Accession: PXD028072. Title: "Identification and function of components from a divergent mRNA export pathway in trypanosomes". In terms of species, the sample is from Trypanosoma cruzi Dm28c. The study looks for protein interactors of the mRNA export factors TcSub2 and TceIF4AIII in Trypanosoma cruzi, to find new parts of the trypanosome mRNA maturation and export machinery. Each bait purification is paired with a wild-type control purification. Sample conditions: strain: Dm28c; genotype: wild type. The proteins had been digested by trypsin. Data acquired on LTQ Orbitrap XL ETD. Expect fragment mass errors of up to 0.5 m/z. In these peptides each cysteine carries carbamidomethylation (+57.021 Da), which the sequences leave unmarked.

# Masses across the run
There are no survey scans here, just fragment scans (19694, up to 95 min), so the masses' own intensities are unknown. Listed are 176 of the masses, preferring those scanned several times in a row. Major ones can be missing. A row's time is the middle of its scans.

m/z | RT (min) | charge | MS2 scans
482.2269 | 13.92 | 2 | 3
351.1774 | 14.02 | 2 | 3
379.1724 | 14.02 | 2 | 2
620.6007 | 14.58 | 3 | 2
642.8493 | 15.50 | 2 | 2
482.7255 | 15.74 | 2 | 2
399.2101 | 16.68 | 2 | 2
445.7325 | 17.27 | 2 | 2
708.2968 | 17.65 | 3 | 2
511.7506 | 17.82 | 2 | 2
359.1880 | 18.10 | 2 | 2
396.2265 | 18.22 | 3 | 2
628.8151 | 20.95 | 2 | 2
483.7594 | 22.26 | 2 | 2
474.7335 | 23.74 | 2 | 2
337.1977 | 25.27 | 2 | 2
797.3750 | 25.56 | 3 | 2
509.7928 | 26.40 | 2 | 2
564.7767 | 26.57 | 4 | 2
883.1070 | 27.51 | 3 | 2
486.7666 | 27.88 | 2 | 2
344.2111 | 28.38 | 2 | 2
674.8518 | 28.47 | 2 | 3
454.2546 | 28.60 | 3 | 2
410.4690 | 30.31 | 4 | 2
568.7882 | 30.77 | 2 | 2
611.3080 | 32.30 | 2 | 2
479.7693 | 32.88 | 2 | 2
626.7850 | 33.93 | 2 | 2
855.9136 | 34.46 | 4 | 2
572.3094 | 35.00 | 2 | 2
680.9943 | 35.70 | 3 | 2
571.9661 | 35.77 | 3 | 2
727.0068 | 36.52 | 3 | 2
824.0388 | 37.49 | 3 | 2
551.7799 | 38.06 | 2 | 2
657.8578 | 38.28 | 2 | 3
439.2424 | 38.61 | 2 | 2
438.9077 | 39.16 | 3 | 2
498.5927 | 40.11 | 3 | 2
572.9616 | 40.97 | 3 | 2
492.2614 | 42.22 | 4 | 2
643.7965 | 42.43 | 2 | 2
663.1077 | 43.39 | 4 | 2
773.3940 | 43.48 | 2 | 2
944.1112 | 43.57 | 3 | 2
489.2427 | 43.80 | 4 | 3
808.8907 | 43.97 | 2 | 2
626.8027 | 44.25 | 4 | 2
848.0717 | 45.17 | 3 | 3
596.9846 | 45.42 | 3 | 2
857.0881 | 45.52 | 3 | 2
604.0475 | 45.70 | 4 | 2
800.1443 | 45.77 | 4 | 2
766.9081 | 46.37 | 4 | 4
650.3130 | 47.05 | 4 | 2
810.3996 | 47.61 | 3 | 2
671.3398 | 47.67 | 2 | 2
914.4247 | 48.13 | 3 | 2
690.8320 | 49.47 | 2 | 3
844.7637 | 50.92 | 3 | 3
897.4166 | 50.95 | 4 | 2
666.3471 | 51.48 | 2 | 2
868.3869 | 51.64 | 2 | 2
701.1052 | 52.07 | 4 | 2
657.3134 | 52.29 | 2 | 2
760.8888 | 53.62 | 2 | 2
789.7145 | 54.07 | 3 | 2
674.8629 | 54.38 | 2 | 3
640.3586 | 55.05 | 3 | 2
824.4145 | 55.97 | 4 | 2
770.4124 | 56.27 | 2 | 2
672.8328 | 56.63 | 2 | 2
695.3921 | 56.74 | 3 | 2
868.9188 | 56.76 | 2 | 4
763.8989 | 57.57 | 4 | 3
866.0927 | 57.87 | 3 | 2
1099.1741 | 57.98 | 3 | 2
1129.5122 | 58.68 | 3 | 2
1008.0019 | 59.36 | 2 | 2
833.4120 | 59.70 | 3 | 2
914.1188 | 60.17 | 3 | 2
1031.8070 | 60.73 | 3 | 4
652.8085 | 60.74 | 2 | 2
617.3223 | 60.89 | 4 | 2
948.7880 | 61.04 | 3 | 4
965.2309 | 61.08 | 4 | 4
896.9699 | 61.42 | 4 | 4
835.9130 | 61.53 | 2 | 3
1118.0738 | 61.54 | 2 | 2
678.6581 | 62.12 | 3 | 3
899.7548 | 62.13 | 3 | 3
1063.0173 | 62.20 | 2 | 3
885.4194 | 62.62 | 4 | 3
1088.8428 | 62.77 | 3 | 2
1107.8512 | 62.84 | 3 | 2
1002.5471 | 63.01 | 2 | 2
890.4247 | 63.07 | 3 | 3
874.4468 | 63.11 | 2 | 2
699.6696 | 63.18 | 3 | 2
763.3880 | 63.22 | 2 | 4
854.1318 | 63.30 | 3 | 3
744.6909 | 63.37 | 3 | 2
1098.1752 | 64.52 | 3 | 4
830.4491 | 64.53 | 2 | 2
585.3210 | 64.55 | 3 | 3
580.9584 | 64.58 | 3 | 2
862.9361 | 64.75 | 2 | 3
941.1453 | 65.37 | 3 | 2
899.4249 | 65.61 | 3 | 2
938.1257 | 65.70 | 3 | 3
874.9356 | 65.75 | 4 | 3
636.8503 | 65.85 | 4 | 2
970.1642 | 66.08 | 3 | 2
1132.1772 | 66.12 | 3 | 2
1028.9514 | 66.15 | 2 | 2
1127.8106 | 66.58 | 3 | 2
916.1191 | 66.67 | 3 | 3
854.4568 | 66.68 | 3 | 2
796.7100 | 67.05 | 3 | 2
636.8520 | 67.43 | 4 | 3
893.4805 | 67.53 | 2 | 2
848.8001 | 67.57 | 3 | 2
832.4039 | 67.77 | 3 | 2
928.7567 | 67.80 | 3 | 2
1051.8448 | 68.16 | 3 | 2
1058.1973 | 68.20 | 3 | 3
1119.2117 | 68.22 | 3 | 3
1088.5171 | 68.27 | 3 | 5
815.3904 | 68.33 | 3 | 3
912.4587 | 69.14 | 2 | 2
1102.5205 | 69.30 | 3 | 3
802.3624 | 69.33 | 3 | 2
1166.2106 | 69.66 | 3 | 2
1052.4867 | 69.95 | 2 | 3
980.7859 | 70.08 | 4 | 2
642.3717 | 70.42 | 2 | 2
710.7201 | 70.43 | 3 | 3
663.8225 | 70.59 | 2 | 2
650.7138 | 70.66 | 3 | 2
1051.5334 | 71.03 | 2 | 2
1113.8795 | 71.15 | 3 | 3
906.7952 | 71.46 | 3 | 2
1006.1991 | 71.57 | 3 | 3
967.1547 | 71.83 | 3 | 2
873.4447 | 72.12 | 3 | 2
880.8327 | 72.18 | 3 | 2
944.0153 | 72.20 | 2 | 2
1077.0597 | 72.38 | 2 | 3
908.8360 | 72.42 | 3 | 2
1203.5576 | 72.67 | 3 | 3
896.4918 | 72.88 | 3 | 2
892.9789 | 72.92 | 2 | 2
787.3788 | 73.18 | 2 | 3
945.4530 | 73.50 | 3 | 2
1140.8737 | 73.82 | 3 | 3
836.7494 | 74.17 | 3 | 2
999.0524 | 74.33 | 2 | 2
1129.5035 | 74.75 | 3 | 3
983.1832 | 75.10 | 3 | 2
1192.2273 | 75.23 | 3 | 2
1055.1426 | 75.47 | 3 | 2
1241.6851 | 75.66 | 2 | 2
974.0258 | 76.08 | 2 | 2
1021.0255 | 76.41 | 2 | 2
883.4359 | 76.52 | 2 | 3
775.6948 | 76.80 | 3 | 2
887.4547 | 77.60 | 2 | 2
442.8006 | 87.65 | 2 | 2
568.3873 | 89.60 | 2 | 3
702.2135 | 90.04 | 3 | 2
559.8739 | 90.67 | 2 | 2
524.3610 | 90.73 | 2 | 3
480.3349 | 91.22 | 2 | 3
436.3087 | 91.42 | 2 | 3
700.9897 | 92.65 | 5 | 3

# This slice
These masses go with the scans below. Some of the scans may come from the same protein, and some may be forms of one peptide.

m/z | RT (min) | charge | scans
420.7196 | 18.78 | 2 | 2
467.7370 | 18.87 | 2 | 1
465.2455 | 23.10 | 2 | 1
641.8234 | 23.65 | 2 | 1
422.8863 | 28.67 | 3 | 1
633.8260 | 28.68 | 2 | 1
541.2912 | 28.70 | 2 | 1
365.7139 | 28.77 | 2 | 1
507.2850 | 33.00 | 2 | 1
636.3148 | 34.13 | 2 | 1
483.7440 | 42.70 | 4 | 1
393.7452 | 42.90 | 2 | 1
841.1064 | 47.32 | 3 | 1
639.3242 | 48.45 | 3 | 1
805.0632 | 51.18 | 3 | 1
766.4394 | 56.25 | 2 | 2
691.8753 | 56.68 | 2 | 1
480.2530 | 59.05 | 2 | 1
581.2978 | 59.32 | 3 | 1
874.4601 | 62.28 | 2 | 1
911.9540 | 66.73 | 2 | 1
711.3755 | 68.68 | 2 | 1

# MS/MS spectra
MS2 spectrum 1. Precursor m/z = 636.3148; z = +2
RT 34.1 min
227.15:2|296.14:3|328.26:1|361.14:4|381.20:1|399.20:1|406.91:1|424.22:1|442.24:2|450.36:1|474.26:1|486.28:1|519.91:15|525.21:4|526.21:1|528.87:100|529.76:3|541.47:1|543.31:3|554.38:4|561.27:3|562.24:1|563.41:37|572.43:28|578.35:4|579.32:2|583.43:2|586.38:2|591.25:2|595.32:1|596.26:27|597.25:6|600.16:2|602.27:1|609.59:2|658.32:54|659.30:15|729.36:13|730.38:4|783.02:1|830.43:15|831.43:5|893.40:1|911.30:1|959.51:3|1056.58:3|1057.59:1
Fragment matches: 361.14 (y(3) +ADR); 474.26 (y(4) +I); 561.27 (y(5) +S); 658.32 (y(6) +P); 729.36 (y(7) +A); 830.43 (y(8) +T); 959.51 (y(9) +E); 1056.58 (y(10) +P); 528.87 (y(10)++); 572.43 (y(11)++ +S); 519.91 (y(10)-H2O++); 563.41 (y(11)-H2O++); 296.14 (b(4)-NH3); 525.21 (b(6)-H2O); 596.26 (b(7)-H2O); 526.21 (b(6)-H2O iso1); 562.24 (y(5) iso1); 659.30 (y(6) iso1); 730.38 (y(7) iso1); 831.43 (y(8) iso1); 1057.59 (y(10) iso1)
Candidates, best first: {"GASPETAPSIADR": 0.99}
Source protein: Mitochondrial carrier protein (TCDM_05286, V5BNM4)

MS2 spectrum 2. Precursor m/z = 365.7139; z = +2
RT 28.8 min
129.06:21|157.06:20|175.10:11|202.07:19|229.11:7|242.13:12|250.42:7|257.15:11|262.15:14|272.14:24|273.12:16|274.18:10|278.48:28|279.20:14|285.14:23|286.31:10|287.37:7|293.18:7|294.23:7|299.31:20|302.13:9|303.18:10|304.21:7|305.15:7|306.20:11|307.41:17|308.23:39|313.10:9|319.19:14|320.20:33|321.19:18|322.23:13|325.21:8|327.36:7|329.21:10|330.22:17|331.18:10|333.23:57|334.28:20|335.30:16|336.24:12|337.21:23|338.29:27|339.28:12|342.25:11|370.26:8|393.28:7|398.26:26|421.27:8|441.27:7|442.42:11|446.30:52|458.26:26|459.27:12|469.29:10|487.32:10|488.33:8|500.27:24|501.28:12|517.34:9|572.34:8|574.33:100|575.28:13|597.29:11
Fragment matches: 175.10 (y(1) +R); 262.15 (y(2) +S); 333.23 (y(3) +A); 446.30 (y(4) +L); 517.34 (y(5) +A); 574.33 (y(6) +G); 157.06 (b(2) +GV); 285.14 (b(4) +GA); 398.26 (b(5) +L); 469.29 (b(6) +A); 500.27 (y(5)-NH3); 129.06 (a(2)); 441.27 (a(6)); 575.28 (y(6) iso1)
Candidates, best first: {"GVGALASR": 0.99}
Source protein: Mitochondrial carrier protein (TCDM_05286, V5BNM4)

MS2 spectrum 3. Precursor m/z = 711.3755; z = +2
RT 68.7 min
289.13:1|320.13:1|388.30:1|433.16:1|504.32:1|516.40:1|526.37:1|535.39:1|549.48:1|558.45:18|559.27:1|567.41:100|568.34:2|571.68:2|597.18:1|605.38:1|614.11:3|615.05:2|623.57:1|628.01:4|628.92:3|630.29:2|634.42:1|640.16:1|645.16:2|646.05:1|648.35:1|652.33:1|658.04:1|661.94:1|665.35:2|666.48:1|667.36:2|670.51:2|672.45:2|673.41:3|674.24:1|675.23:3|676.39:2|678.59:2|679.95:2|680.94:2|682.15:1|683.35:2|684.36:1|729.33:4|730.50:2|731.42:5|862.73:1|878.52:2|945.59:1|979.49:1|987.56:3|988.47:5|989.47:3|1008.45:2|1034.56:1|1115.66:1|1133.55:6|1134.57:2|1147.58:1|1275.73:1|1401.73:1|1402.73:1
Fragment matches: 630.29 (y(5)); 731.42 (y(6) +T); 1133.55 (y(10)); 567.41 (y(10)++); 558.45 (y(10)-H2O++); 673.41 (b(6)-H2O); 674.24 (b(6)-H2O iso1); 1134.57 (y(10) iso1)
Candidates, best first: {"[Formyl]-FIPGTFTNQIQK": 0.85}
Source protein: Small ribosomal subunit protein uS2 (C3747_109g157, A0A2V2W7L0)

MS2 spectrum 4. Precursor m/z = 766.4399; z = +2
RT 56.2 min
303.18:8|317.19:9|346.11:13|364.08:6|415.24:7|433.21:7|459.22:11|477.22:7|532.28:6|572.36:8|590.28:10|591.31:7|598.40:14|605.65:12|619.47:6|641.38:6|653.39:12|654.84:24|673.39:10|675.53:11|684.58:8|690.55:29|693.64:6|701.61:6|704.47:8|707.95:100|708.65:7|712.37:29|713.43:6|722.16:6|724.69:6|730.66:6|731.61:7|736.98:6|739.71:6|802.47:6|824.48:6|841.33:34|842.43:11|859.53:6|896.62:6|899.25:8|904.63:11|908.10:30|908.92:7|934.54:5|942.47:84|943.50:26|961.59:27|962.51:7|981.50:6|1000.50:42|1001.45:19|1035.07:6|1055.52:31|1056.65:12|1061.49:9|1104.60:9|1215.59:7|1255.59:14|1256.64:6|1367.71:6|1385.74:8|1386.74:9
Fragment matches: 317.19 (y(3) +AVK); 598.40 (y(6) +PAI); 712.37 (y(7) +N); 841.33 (y(8) +E); 942.47 (y(9) +T); 1055.52 (y(10) +I); 1255.59 (y(12) +SL); 364.08 (b(3) +IYS); 477.22 (b(4) +L); 590.28 (b(5) +I); 934.54 (b(8) +TEN); 1215.59 (b(11) +PAI); 1385.74 (b(13) +AV); 824.48 (y(8)-NH3); 346.11 (b(3)-H2O); 459.22 (b(4)-H2O); 572.36 (b(5)-H2O); 673.39 (b(6)-H2O); 802.47 (b(7)-H2O); 1367.71 (b(13)-H2O); 713.43 (y(7) iso1); 842.43 (y(8) iso1); 943.50 (y(9) iso1); 1056.65 (y(10) iso1); 1256.64 (y(12) iso1)
Candidates, best first: {"IYSLITENPAIAVK": 0.99}
Source protein: Eukaryotic translation initiation factor 3 subunit 8 (TCDM_05994, V5DDW8)

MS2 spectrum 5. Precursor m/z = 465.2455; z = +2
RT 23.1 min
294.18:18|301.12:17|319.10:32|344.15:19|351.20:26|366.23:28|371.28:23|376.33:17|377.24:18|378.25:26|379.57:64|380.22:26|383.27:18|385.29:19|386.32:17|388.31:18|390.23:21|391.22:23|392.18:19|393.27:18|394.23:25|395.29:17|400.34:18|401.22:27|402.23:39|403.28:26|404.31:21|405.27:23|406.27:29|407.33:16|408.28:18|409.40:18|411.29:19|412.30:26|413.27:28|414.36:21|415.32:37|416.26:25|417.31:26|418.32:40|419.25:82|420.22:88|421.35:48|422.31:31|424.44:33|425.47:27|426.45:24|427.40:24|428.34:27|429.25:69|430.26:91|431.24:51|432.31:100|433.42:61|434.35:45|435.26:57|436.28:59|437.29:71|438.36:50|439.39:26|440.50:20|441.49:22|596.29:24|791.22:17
Fragment matches: -
Candidates, best first: no confident match

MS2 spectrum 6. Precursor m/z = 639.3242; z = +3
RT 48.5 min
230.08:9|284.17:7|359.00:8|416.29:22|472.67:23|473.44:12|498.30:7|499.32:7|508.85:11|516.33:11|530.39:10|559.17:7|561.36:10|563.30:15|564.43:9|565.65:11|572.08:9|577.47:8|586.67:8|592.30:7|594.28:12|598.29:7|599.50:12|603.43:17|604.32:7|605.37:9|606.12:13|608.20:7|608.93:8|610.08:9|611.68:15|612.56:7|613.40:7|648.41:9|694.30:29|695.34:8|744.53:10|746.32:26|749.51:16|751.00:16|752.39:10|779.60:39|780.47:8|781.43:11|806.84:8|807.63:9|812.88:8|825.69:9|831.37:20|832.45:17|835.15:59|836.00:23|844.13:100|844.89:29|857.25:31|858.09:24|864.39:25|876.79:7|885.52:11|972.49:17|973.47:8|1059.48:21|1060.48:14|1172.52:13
Fragment matches: 563.30 (y(4)); 694.30 (y(5) +M); 831.37 (y(6) +H); 1059.48 (y(8) +DL); 530.39 (y(8)++); 1172.52 (y(9) +I); 586.67 (y(9)++); 751.00 (y(12)++ +TNI); 779.60 (y(13)++ +G); 844.13 (y(14)++ +E); 230.08 (b(2) +TK); 972.49 (b(9)); 611.68 (b(11)++ +LH); 885.52 (b(15)++); 835.15 (y(14)-H2O++); 613.40 (b(6)-H2O); 416.29 (b(4) or y(6)++); 695.34 (y(5) iso1); 973.47 (b(9) iso1); 1060.48 (y(8) iso1)
Candidates, best first: {"TKEGTNIIDLHMTWEK": 0.99}
Source protein: Small ribosomal subunit protein uS2 (C3747_109g157, A0A2V2W7L0)

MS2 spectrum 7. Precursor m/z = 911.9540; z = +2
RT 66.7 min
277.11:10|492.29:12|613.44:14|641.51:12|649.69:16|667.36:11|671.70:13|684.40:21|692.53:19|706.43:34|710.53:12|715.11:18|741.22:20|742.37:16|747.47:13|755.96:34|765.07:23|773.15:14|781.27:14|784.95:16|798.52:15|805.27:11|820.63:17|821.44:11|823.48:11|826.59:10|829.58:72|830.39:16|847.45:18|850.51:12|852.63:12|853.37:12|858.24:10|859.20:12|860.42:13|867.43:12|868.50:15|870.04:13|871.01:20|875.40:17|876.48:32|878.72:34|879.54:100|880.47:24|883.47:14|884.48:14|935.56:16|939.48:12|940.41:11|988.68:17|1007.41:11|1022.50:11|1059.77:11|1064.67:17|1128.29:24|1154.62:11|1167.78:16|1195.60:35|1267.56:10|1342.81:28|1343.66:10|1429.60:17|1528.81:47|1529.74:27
Fragment matches: 1154.62 (y(9)); 1267.56 (y(10) +L); 798.52 (b(8)); 935.56 (b(9) +H); 1195.60 (b(11) +PY); 1342.81 (b(12) +F); 1429.60 (b(13) +S); 1528.81 (b(14) +V); 765.07 (b(14)++); 829.58 (b(15)++ +E); 277.11 (y(2)-H2O); 1007.41 (y(8)-H2O); 641.51 (a(7)); 1343.66 (b(12) iso1); 1529.74 (b(14) iso1)
Candidates, best first: {"LTAAQALEHPYFSVEF": 0.99}
Source protein: Cell division control protein 2 homolog 1 (TCDM_09017, V5D6X4)

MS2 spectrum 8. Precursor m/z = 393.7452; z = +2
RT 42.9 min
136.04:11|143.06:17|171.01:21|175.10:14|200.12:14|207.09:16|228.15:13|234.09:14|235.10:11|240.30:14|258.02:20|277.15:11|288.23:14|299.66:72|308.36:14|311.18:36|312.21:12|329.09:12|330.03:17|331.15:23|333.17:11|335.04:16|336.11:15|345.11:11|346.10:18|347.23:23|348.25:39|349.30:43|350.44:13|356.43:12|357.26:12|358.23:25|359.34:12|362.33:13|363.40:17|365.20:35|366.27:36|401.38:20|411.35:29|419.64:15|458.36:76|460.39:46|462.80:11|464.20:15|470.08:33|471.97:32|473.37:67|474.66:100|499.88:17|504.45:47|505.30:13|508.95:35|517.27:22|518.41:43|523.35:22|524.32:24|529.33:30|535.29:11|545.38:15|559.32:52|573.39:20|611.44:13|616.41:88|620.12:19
Fragment matches: 175.10 (y(1) +R); 288.23 (y(2) +L); 401.38 (y(3) +L); 458.36 (y(4) +G); 529.33 (y(5) +A); 616.41 (y(6) +S); 365.20 (y(7)++ +L); 171.01 (b(2) +GL); 258.02 (b(3) +S); 329.09 (b(4) +A); 143.06 (a(2))
Candidates, best first: {"GLSAGLLR": 0.85, "GLGTIGLR": 0.10}
Source protein: Mitochondrial carrier protein (TCDM_05286, V5BNM4)

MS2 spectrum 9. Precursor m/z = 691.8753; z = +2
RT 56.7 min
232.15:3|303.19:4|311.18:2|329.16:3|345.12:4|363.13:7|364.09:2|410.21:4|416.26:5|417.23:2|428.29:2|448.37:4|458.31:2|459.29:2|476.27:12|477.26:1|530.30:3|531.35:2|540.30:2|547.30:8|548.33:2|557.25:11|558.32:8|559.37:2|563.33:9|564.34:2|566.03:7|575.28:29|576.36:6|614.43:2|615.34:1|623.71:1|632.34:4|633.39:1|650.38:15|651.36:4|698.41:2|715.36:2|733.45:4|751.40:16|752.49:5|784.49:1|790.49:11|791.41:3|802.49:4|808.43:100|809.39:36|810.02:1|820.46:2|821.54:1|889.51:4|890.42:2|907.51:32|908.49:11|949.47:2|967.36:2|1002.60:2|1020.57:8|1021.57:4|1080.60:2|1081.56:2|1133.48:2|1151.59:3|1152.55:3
Fragment matches: 232.15 (y(2) +GR); 303.19 (y(3) +A); 416.26 (y(4) +L); 563.33 (y(5) +F); 650.38 (y(6) +S); 751.40 (y(7) +T); 808.43 (y(8) +G); 907.51 (y(9) +V); 1020.57 (y(10) +L); 363.13 (b(3) +FSQ); 476.27 (b(4) +L); 575.28 (b(5) +V); 820.46 (b(8) +GTS); 1080.60 (b(10) +FL); 1151.59 (b(11) +A); 790.49 (y(8)-H2O); 889.51 (y(9)-H2O); 345.12 (b(3)-H2O); 458.31 (b(4)-H2O); 557.25 (b(5)-H2O); 715.36 (b(7)-H2O); 802.49 (b(8)-H2O); 448.37 (a(4)); 547.30 (a(5)); 364.09 (b(3) iso1); 417.23 (y(4) iso1); 477.26 (b(4) iso1); 564.34 (y(5) iso1); 576.36 (b(5) iso1); 651.36 (y(6) iso1); 752.49 (y(7) iso1); 809.39 (y(8) iso1); 821.54 (b(8) iso1); 908.49 (y(9) iso1); 1021.57 (y(10) iso1); 1081.56 (b(10) iso1); 1152.55 (b(11) iso1)
Candidates, best first: {"FSQLVGTSFLAGR": 0.99}
Source protein: Small ribosomal subunit protein uS2 (C3747_109g157, A0A2V2W7L0)

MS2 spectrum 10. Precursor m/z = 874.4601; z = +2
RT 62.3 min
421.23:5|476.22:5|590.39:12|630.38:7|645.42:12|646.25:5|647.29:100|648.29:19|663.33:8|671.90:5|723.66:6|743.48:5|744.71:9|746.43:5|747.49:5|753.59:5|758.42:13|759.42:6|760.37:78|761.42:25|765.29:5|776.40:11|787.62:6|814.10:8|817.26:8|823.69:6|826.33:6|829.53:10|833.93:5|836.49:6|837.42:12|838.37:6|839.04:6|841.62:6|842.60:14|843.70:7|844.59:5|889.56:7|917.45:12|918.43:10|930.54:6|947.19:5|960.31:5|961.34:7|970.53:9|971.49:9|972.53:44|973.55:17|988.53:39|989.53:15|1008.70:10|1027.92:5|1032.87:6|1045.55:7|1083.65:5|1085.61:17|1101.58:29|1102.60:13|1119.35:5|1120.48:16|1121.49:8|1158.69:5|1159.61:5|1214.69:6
Fragment matches: 476.22 (y(4)); 590.39 (y(5) +N); 647.29 (y(6) +G); 760.37 (y(7) +I); 972.53 (y(9) +LV); 1085.61 (y(10) +I); 1214.69 (y(11) +E); 671.90 (y(12)++ +Q); 663.33 (b(5)); 776.40 (b(6) +I); 889.56 (b(7) +L); 988.53 (b(8) +V); 1101.58 (b(9) +I); 1158.69 (b(10) +G); 645.42 (b(5)-H2O); 758.42 (b(6)-H2O); 970.53 (b(8)-H2O); 971.49 (b(8)-NH3); 1083.65 (b(9)-H2O); 648.29 (y(6) iso1); 761.42 (y(7) iso1); 973.55 (y(9) iso1); 989.53 (b(8) iso1); 1102.60 (b(9) iso1)
Candidates, best first: {"ELYQEILVIGNEEAK": 0.50, "ELYQELLVIGNEEAK": 0.50}
Source protein: Eukaryotic translation initiation factor 3 subunit 8 (TCDM_05994, V5DDW8)

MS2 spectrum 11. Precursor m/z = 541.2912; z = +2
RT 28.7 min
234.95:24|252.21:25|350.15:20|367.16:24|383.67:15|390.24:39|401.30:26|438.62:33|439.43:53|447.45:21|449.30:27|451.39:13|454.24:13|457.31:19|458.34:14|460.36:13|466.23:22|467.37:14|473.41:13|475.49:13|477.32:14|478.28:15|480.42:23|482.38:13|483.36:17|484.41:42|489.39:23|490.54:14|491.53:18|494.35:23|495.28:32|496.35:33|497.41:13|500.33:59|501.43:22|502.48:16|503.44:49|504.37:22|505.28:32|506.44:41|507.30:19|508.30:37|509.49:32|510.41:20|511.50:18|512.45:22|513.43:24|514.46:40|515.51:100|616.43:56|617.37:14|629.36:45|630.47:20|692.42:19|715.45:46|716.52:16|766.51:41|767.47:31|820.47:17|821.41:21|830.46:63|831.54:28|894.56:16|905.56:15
Fragment matches: 390.24 (y(3) +SQR); 503.44 (y(4) +I); 616.43 (y(5) +L); 715.45 (y(6) +V); 830.46 (y(7) +D); 484.41 (y(8)++ +H); 367.16 (b(3) +NHD); 466.23 (b(4) +V); 692.42 (b(6) +LI); 350.15 (b(3)-NH3); 252.21 (b(2) or y(4)++); 504.37 (y(4) iso1); 617.37 (y(5) iso1); 716.52 (y(6) iso1); 831.54 (y(7) iso1)
Candidates, best first: {"NHDVLISQR": 0.99}
Source protein: Eukaryotic translation initiation factor 3 subunit 8 (TCDM_05994, V5DDW8)

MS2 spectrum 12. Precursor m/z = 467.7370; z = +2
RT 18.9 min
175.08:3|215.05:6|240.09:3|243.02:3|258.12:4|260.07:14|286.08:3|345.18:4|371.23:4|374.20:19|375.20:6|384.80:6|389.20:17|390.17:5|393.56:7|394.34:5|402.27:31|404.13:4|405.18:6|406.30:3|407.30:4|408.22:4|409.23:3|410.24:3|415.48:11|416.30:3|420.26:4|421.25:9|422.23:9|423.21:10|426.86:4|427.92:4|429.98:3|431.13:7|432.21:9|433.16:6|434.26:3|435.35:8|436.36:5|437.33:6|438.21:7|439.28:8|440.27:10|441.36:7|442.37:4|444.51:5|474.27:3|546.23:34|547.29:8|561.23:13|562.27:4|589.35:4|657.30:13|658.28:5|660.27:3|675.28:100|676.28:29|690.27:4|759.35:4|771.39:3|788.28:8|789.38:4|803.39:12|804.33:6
Fragment matches: 374.20 (y(3) +VQK); 546.23 (y(5) +GD); 675.28 (y(6) +E); 803.39 (y(7) +K); 402.27 (y(7)++); 260.07 (b(2) +MK); 389.20 (b(3) +E); 561.23 (b(5) +GD); 660.27 (b(6) +V); 788.28 (b(7) +Q); 258.12 (y(2)-NH3); 657.30 (y(6)-H2O); 243.02 (b(2)-NH3); 371.23 (b(3)-H2O); 771.39 (b(7)-NH3); 375.20 (y(3) iso1); 390.17 (b(3) iso1); 547.29 (y(5) iso1); 562.27 (b(5) iso1); 676.28 (y(6) iso1); 789.38 (b(7) iso1); 804.33 (y(7) iso1)
Candidates, best first: {"MKEGDVQK": 0.99}
Source protein: Small ribosomal subunit protein uS2 (C3747_109g157, A0A2V2W7L0)

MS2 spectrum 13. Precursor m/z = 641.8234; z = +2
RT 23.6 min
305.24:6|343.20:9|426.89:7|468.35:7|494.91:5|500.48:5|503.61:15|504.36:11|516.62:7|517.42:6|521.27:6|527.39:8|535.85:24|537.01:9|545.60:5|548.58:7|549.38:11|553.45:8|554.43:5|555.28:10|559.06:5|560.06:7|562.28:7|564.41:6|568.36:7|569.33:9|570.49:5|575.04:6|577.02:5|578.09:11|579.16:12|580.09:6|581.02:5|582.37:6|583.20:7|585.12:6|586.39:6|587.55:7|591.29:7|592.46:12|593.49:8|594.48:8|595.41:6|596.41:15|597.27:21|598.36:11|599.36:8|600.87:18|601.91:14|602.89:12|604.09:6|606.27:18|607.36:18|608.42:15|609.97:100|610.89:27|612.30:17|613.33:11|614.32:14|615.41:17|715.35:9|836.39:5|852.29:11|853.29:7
Fragment matches: 305.24 (y(3) +GTK); 555.28 (y(5) +HL); 715.35 (y(6) +C); 852.29 (y(7) +H); 535.85 (y(9)++ +AM[Oxidation]); 568.36 (b(5)); 853.29 (y(7) iso1)
Candidates, best first: {"LVAM[Oxidation]HCHLGTK": 0.90}
Source protein: Small ribosomal subunit protein uS2 (C3747_109g157, A0A2V2W7L0)

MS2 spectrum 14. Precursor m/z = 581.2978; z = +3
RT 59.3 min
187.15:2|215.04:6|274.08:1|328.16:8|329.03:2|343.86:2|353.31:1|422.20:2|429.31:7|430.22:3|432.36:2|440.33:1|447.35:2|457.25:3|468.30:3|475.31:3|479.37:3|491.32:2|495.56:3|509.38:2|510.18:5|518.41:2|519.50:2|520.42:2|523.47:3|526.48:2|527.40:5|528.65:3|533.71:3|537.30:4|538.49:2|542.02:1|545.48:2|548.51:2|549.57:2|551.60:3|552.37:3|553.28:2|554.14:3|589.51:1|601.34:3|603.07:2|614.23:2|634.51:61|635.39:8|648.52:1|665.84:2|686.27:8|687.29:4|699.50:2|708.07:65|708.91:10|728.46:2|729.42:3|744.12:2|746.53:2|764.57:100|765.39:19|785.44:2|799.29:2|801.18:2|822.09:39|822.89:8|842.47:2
Fragment matches: 686.27 (y(6)); 479.37 (y(8)++ +RD); 634.51 (y(10)++ +FY); 708.07 (y(11)++ +F); 764.57 (y(12)++ +L); 822.09 (y(13)++ +D); 215.04 (b(2) +VD); 328.16 (b(3) +L); 475.31 (b(4) +F); 457.25 (b(4)-H2O); 687.29 (y(6) iso1)
Candidates, best first: {"VDLFFYRDPEEALK": 0.99}
Source protein: Small ribosomal subunit protein uS2 (C3747_109g157, A0A2V2W7L0)

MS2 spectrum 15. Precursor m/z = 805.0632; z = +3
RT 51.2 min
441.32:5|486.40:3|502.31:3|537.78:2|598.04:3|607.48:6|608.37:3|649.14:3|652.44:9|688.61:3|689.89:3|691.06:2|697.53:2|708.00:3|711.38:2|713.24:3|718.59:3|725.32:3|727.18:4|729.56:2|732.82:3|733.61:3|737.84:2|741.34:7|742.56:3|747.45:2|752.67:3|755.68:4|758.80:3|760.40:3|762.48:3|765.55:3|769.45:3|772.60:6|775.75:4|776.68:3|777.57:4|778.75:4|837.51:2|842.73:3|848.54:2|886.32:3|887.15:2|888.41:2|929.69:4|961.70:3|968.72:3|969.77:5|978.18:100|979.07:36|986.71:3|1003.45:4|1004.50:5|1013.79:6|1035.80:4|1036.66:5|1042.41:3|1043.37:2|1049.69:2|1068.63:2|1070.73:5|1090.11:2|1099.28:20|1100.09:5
Fragment matches: 1003.45 (y(8)); 978.18 (y(18)++); 652.44 (y(18)+++); 1099.28 (y(22)++)
Candidates, best first: {"SEGGGAPSSLRPSLGGPTSLDEWR": 0.99}
Source protein: Uncharacterized protein (TCDM_10404, V5D3A1)

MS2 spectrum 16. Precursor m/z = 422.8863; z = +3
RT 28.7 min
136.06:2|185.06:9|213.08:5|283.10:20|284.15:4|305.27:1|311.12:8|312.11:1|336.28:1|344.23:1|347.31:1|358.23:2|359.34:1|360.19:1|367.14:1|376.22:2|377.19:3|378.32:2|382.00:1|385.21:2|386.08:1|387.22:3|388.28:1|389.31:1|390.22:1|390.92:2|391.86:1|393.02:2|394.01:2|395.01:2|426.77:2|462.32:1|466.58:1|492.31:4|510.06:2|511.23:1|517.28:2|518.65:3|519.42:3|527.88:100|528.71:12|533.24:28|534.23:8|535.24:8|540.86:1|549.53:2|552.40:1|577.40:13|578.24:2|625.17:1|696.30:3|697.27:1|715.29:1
Fragment matches: 426.77 (y(7)++); 492.31 (y(8)++ +M); 527.88 (y(9)++ +A); 577.40 (y(10)++ +V); 213.08 (b(2) +LV); 185.06 (a(2)); 387.22 (a(4))
Candidates, best first: {"LVAMHCHLGTK": 0.98}
Source protein: Small ribosomal subunit protein uS2 (C3747_109g157, A0A2V2W7L0)

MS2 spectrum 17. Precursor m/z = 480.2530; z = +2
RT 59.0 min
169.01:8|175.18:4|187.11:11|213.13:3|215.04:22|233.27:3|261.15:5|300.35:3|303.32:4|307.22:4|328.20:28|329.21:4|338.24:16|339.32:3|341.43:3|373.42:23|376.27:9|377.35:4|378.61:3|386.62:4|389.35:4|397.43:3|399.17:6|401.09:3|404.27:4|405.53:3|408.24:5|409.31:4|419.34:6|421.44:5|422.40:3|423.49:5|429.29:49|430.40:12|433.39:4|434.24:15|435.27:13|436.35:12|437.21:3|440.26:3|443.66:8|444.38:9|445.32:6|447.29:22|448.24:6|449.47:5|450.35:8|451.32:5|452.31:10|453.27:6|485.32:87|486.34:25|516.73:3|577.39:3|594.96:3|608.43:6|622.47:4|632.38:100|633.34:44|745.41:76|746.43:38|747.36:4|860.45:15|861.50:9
Against scan 14, the neutral mass is about 782.38 Da lighter. Recurring here: that scan's b(2) and b(3). Shifted by that mass, divided by the ion's charge: that scan's y(12)++ to 373.42 (y(5)++ here).
Fragment matches: 175.18 (y(1) +R); 338.24 (y(2) +Y); 485.32 (y(3) +F); 632.38 (y(4) +F); 745.41 (y(5) +L); 373.42 (y(5)++); 860.45 (y(6) +D); 215.04 (b(2) +VD); 328.20 (b(3) +L); 622.47 (b(5) +FF); 187.11 (a(2)); 447.29 (a(4)); 486.34 (y(3) iso1); 633.34 (y(4) iso1); 746.43 (y(5) iso1); 861.50 (y(6) iso1)
Candidates, best first: {"VDLFFYR": 0.99}
Source protein: Small ribosomal subunit protein uS2 (C3747_109g157, A0A2V2W7L0)

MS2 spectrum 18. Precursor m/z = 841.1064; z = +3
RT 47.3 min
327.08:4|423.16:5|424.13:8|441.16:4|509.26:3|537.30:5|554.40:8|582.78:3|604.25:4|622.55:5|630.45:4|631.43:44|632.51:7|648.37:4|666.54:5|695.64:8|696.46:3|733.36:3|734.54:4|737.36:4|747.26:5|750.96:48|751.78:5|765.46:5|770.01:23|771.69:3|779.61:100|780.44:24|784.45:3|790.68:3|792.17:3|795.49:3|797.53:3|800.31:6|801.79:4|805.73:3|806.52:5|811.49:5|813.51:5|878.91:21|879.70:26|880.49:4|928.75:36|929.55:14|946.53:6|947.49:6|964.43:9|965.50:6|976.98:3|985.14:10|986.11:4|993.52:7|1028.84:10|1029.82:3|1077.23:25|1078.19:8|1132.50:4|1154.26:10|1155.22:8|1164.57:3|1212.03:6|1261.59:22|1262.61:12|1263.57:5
Fragment matches: 737.36 (y(7)); 1164.57 (y(11)); 1261.59 (y(12) +P); 631.43 (y(12)++); 695.64 (y(13)++ +K); 779.61 (y(15)++ +PA); 878.91 (y(17)++ +AQ); 928.75 (y(18)++ +V); 985.14 (y(19)++ +L); 1028.84 (y(20)++ +S); 1077.23 (y(21)++ +P); 750.96 (y(22)+++ +P); 1154.26 (y(23)++ +G); 770.01 (y(23)+++); 666.54 (b(7)); 765.46 (b(8) +V); 964.43 (b(10) +AQ); 1132.50 (b(12) +PA); 806.52 (y(8)-H2O); 648.37 (b(7)-H2O); 946.53 (b(10)-H2O); 965.50 (b(10) iso1); 1262.61 (y(12) iso1)
Candidates, best first: {"VDGPPSLVAQPAKPPNESTGFGTVR": 0.99}
Source protein: Uncharacterized protein (TCDM_10404, V5D3A1)

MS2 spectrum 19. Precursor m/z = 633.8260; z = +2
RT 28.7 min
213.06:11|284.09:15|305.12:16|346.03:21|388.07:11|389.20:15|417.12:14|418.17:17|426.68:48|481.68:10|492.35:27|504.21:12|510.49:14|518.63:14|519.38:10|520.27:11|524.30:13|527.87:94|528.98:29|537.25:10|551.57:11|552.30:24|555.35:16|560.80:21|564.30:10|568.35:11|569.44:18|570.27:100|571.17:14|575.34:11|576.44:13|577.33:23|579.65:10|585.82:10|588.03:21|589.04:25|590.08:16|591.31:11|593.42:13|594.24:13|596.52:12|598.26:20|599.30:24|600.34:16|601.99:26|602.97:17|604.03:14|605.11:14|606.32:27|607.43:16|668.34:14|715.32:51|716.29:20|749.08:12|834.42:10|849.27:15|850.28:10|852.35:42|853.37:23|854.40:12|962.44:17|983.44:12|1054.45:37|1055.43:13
The same neutral mass as scan 16, at another charge and at about the same time. Recurring here: that scan's b(2), y(7)++, y(8)++, y(9)++ and y(10)++.
Fragment matches: 305.12 (y(3) +GTK); 418.17 (y(4) +L); 555.35 (y(5) +H); 715.32 (y(6) +C); 852.35 (y(7) +H); 426.68 (y(7)++); 983.44 (y(8) +M); 492.35 (y(8)++); 1054.45 (y(9) +A); 527.87 (y(9)++); 577.33 (y(10)++ +V); 213.06 (b(2) +LV); 284.09 (b(3) +A); 552.30 (b(5) +MH); 849.27 (b(7) +CH); 962.44 (b(8) +L); 537.25 (y(5)-H2O); 716.29 (y(6) iso1); 850.28 (b(7) iso1); 853.37 (y(7) iso1); 1055.43 (y(9) iso1)
Candidates, best first: {"LVAMHCHLGTK": 0.99}
Source protein: Small ribosomal subunit protein uS2 (C3747_109g157, A0A2V2W7L0)

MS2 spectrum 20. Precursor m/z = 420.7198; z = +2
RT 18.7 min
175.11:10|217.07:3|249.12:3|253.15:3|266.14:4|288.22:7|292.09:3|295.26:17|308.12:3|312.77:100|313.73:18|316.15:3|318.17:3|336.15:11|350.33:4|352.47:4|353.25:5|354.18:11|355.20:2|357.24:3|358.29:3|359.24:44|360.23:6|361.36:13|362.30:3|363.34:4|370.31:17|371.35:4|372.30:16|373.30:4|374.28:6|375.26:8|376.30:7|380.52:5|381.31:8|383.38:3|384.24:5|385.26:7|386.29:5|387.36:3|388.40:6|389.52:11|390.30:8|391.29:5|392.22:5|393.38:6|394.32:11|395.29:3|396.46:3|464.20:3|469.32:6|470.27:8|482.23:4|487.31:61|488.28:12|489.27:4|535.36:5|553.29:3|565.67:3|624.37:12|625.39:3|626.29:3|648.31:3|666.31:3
Fragment matches: 175.11 (y(1) +R); 288.22 (y(2) +L); 359.24 (y(3) +A); 487.31 (y(4) +Q); 624.37 (y(5) +H); 312.77 (y(5)++); 370.31 (y(6)++ +D); 217.07 (b(2) +TD); 354.18 (b(3) +H); 482.23 (b(4) +Q); 553.29 (b(5) +A); 666.31 (b(6) +L); 470.27 (y(4)-NH3); 361.36 (y(6)-H2O++); 336.15 (b(3)-H2O); 464.20 (b(4)-H2O); 648.31 (b(6)-H2O); 355.20 (b(3) iso1); 360.23 (y(3) iso1); 488.28 (y(4) iso1); 625.39 (y(5) iso1)
Candidates, best first: {"TDHQALR": 0.99}
Source protein: Small ribosomal subunit protein uS2 (C3747_109g157, A0A2V2W7L0)

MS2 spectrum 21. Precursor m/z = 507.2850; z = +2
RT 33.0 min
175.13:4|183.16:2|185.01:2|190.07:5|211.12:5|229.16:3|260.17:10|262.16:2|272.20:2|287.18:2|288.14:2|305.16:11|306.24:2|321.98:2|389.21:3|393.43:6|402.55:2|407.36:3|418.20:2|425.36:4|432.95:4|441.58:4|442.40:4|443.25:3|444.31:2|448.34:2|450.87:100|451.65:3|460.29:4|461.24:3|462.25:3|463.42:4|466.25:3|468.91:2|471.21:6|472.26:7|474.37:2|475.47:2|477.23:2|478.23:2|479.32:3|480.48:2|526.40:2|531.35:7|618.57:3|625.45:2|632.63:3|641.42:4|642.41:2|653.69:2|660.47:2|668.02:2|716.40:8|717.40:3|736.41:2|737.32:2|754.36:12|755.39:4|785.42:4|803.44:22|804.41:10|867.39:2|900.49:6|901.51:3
Fragment matches: 260.17 (y(2) +LK); 389.21 (y(3) +E); 460.29 (y(4) +A); 531.35 (y(5) +A); 716.40 (y(7) +GQ); 803.44 (y(8) +S); 900.49 (y(9) +P); 450.87 (y(9)++); 211.12 (b(2) +LP); 754.36 (b(8)); 867.39 (b(9) +L); 641.42 (y(6)-H2O); 785.42 (y(8)-H2O); 466.25 (b(5)-NH3); 736.41 (b(8)-H2O); 737.32 (b(8)-NH3); 183.16 (a(2)); 717.40 (y(7) iso1); 755.39 (b(8) iso1); 804.41 (y(8) iso1); 901.51 (y(9) iso1)
Candidates, best first: {"LPSGQAAELK": 0.99}
Source protein: Mitochondrial carrier protein (TCDM_05286, V5BNM4)

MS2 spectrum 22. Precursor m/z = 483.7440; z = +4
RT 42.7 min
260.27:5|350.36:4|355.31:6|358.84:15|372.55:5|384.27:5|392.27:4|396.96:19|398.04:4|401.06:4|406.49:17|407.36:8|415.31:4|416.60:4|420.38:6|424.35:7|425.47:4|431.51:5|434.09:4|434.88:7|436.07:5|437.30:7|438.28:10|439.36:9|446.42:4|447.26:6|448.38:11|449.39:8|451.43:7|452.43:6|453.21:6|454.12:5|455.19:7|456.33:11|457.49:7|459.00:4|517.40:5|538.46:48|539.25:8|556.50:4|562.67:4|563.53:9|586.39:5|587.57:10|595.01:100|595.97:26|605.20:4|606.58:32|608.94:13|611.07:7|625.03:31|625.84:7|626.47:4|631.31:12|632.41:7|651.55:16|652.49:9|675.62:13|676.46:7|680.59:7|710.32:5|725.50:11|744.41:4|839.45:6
Compared with scan 6, the neutral mass is about 16.00 Da heavier. The peaks in common include that scan's y(4). Moved by the same mass, divided by the ion's charge: that scan's y(5) to 710.32, y(8)++ to 538.46, y(9)++ to 595.01.
Fragment matches: 563.53 (y(4)); 710.32 (y(5) +M[Oxidation]); 538.46 (y(8)++ +DLH); 595.01 (y(9)++ +I); 396.96 (y(9)+++); 651.55 (y(10)++ +I); 517.40 (b(5)); 631.31 (b(6) +N); 744.41 (b(7) +I)
Candidates, best first: {"TKEGTNIIDLHM[Oxidation]TWEK": 0.99}
Source protein: Small ribosomal subunit protein uS2 (C3747_109g157, A0A2V2W7L0)

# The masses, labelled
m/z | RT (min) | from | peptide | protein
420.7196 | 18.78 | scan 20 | TDHQALR | Small ribosomal subunit protein uS2 (A0A2V2W7L0)
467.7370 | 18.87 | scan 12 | MKEGDVQK | Small ribosomal subunit protein uS2 (A0A2V2W7L0)
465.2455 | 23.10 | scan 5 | unknown | -
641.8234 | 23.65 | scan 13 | LVAM[Oxidation]HCHLGTK | Small ribosomal subunit protein uS2 (A0A2V2W7L0)
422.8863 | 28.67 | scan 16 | LVAMHCHLGTK | Small ribosomal subunit protein uS2 (A0A2V2W7L0)
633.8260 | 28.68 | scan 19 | LVAMHCHLGTK | Small ribosomal subunit protein uS2 (A0A2V2W7L0)
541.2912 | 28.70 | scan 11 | NHDVLISQR | Eukaryotic translation initiation factor 3 subunit 8 (V5DDW8)
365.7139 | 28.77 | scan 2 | GVGALASR | Mitochondrial carrier protein (V5BNM4)
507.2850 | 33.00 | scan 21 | LPSGQAAELK | Mitochondrial carrier protein (V5BNM4)
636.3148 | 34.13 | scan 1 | GASPETAPSIADR | Mitochondrial carrier protein (V5BNM4)
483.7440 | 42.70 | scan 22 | TKEGTNIIDLHM[Oxidation]TWEK | Small ribosomal subunit protein uS2 (A0A2V2W7L0)
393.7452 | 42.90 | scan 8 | GLSAGLLR | Mitochondrial carrier protein (V5BNM4)
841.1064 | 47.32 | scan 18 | VDGPPSLVAQPAKPPNESTGFGTVR | Uncharacterized protein (V5D3A1)
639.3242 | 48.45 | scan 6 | TKEGTNIIDLHMTWEK | Small ribosomal subunit protein uS2 (A0A2V2W7L0)
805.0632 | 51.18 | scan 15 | SEGGGAPSSLRPSLGGPTSLDEWR | Uncharacterized protein (V5D3A1)
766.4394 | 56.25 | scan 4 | IYSLITENPAIAVK | Eukaryotic translation initiation factor 3 subunit 8 (V5DDW8)
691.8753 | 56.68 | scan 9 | FSQLVGTSFLAGR | Small ribosomal subunit protein uS2 (A0A2V2W7L0)
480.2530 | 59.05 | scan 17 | VDLFFYR | Small ribosomal subunit protein uS2 (A0A2V2W7L0)
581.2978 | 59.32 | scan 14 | VDLFFYRDPEEALK | Small ribosomal subunit protein uS2 (A0A2V2W7L0)
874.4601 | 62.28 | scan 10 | ELYQEILVIGNEEAK (I or L uncertain) | Eukaryotic translation initiation factor 3 subunit 8 (V5DDW8)
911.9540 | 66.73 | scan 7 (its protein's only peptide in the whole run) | LTAAQALEHPYFSVEF | Cell division control protein 2 homolog 1 (V5D6X4) (rests on one peptide)
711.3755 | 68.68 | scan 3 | [Formyl]-FIPGTFTNQIQK | Small ribosomal subunit protein uS2 (A0A2V2W7L0)

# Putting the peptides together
- Scans 1, 2, 8 and 21: 4 peptides of Mitochondrial carrier protein (TCDM_05286, V5BNM4). These scans cover residues 67-74, 98-110, 163-170 and 245-254 of its 326 residues.
- Scans 3, 6, 9, 12, 13, 14, 16, 17, 19, 20 and 22: 8 peptides of Small ribosomal subunit protein uS2 (C3747_109g157, A0A2V2W7L0). These scans cover residues 13-31, 45-60, 93-117, 132-138 and 202-215 of its 245 residues.
- Scans 4, 10 and 11: 3 peptides of Eukaryotic translation initiation factor 3 subunit 8 (TCDM_05994, V5DDW8). These scans cover residues 251-264, 379-393 and 468-476 of its 716 residues.
- Scans 15 and 18: 2 peptides of Uncharacterized protein (TCDM_10404, V5D3A1). These scans cover residues 17-41 and 458-481 of its 709 residues.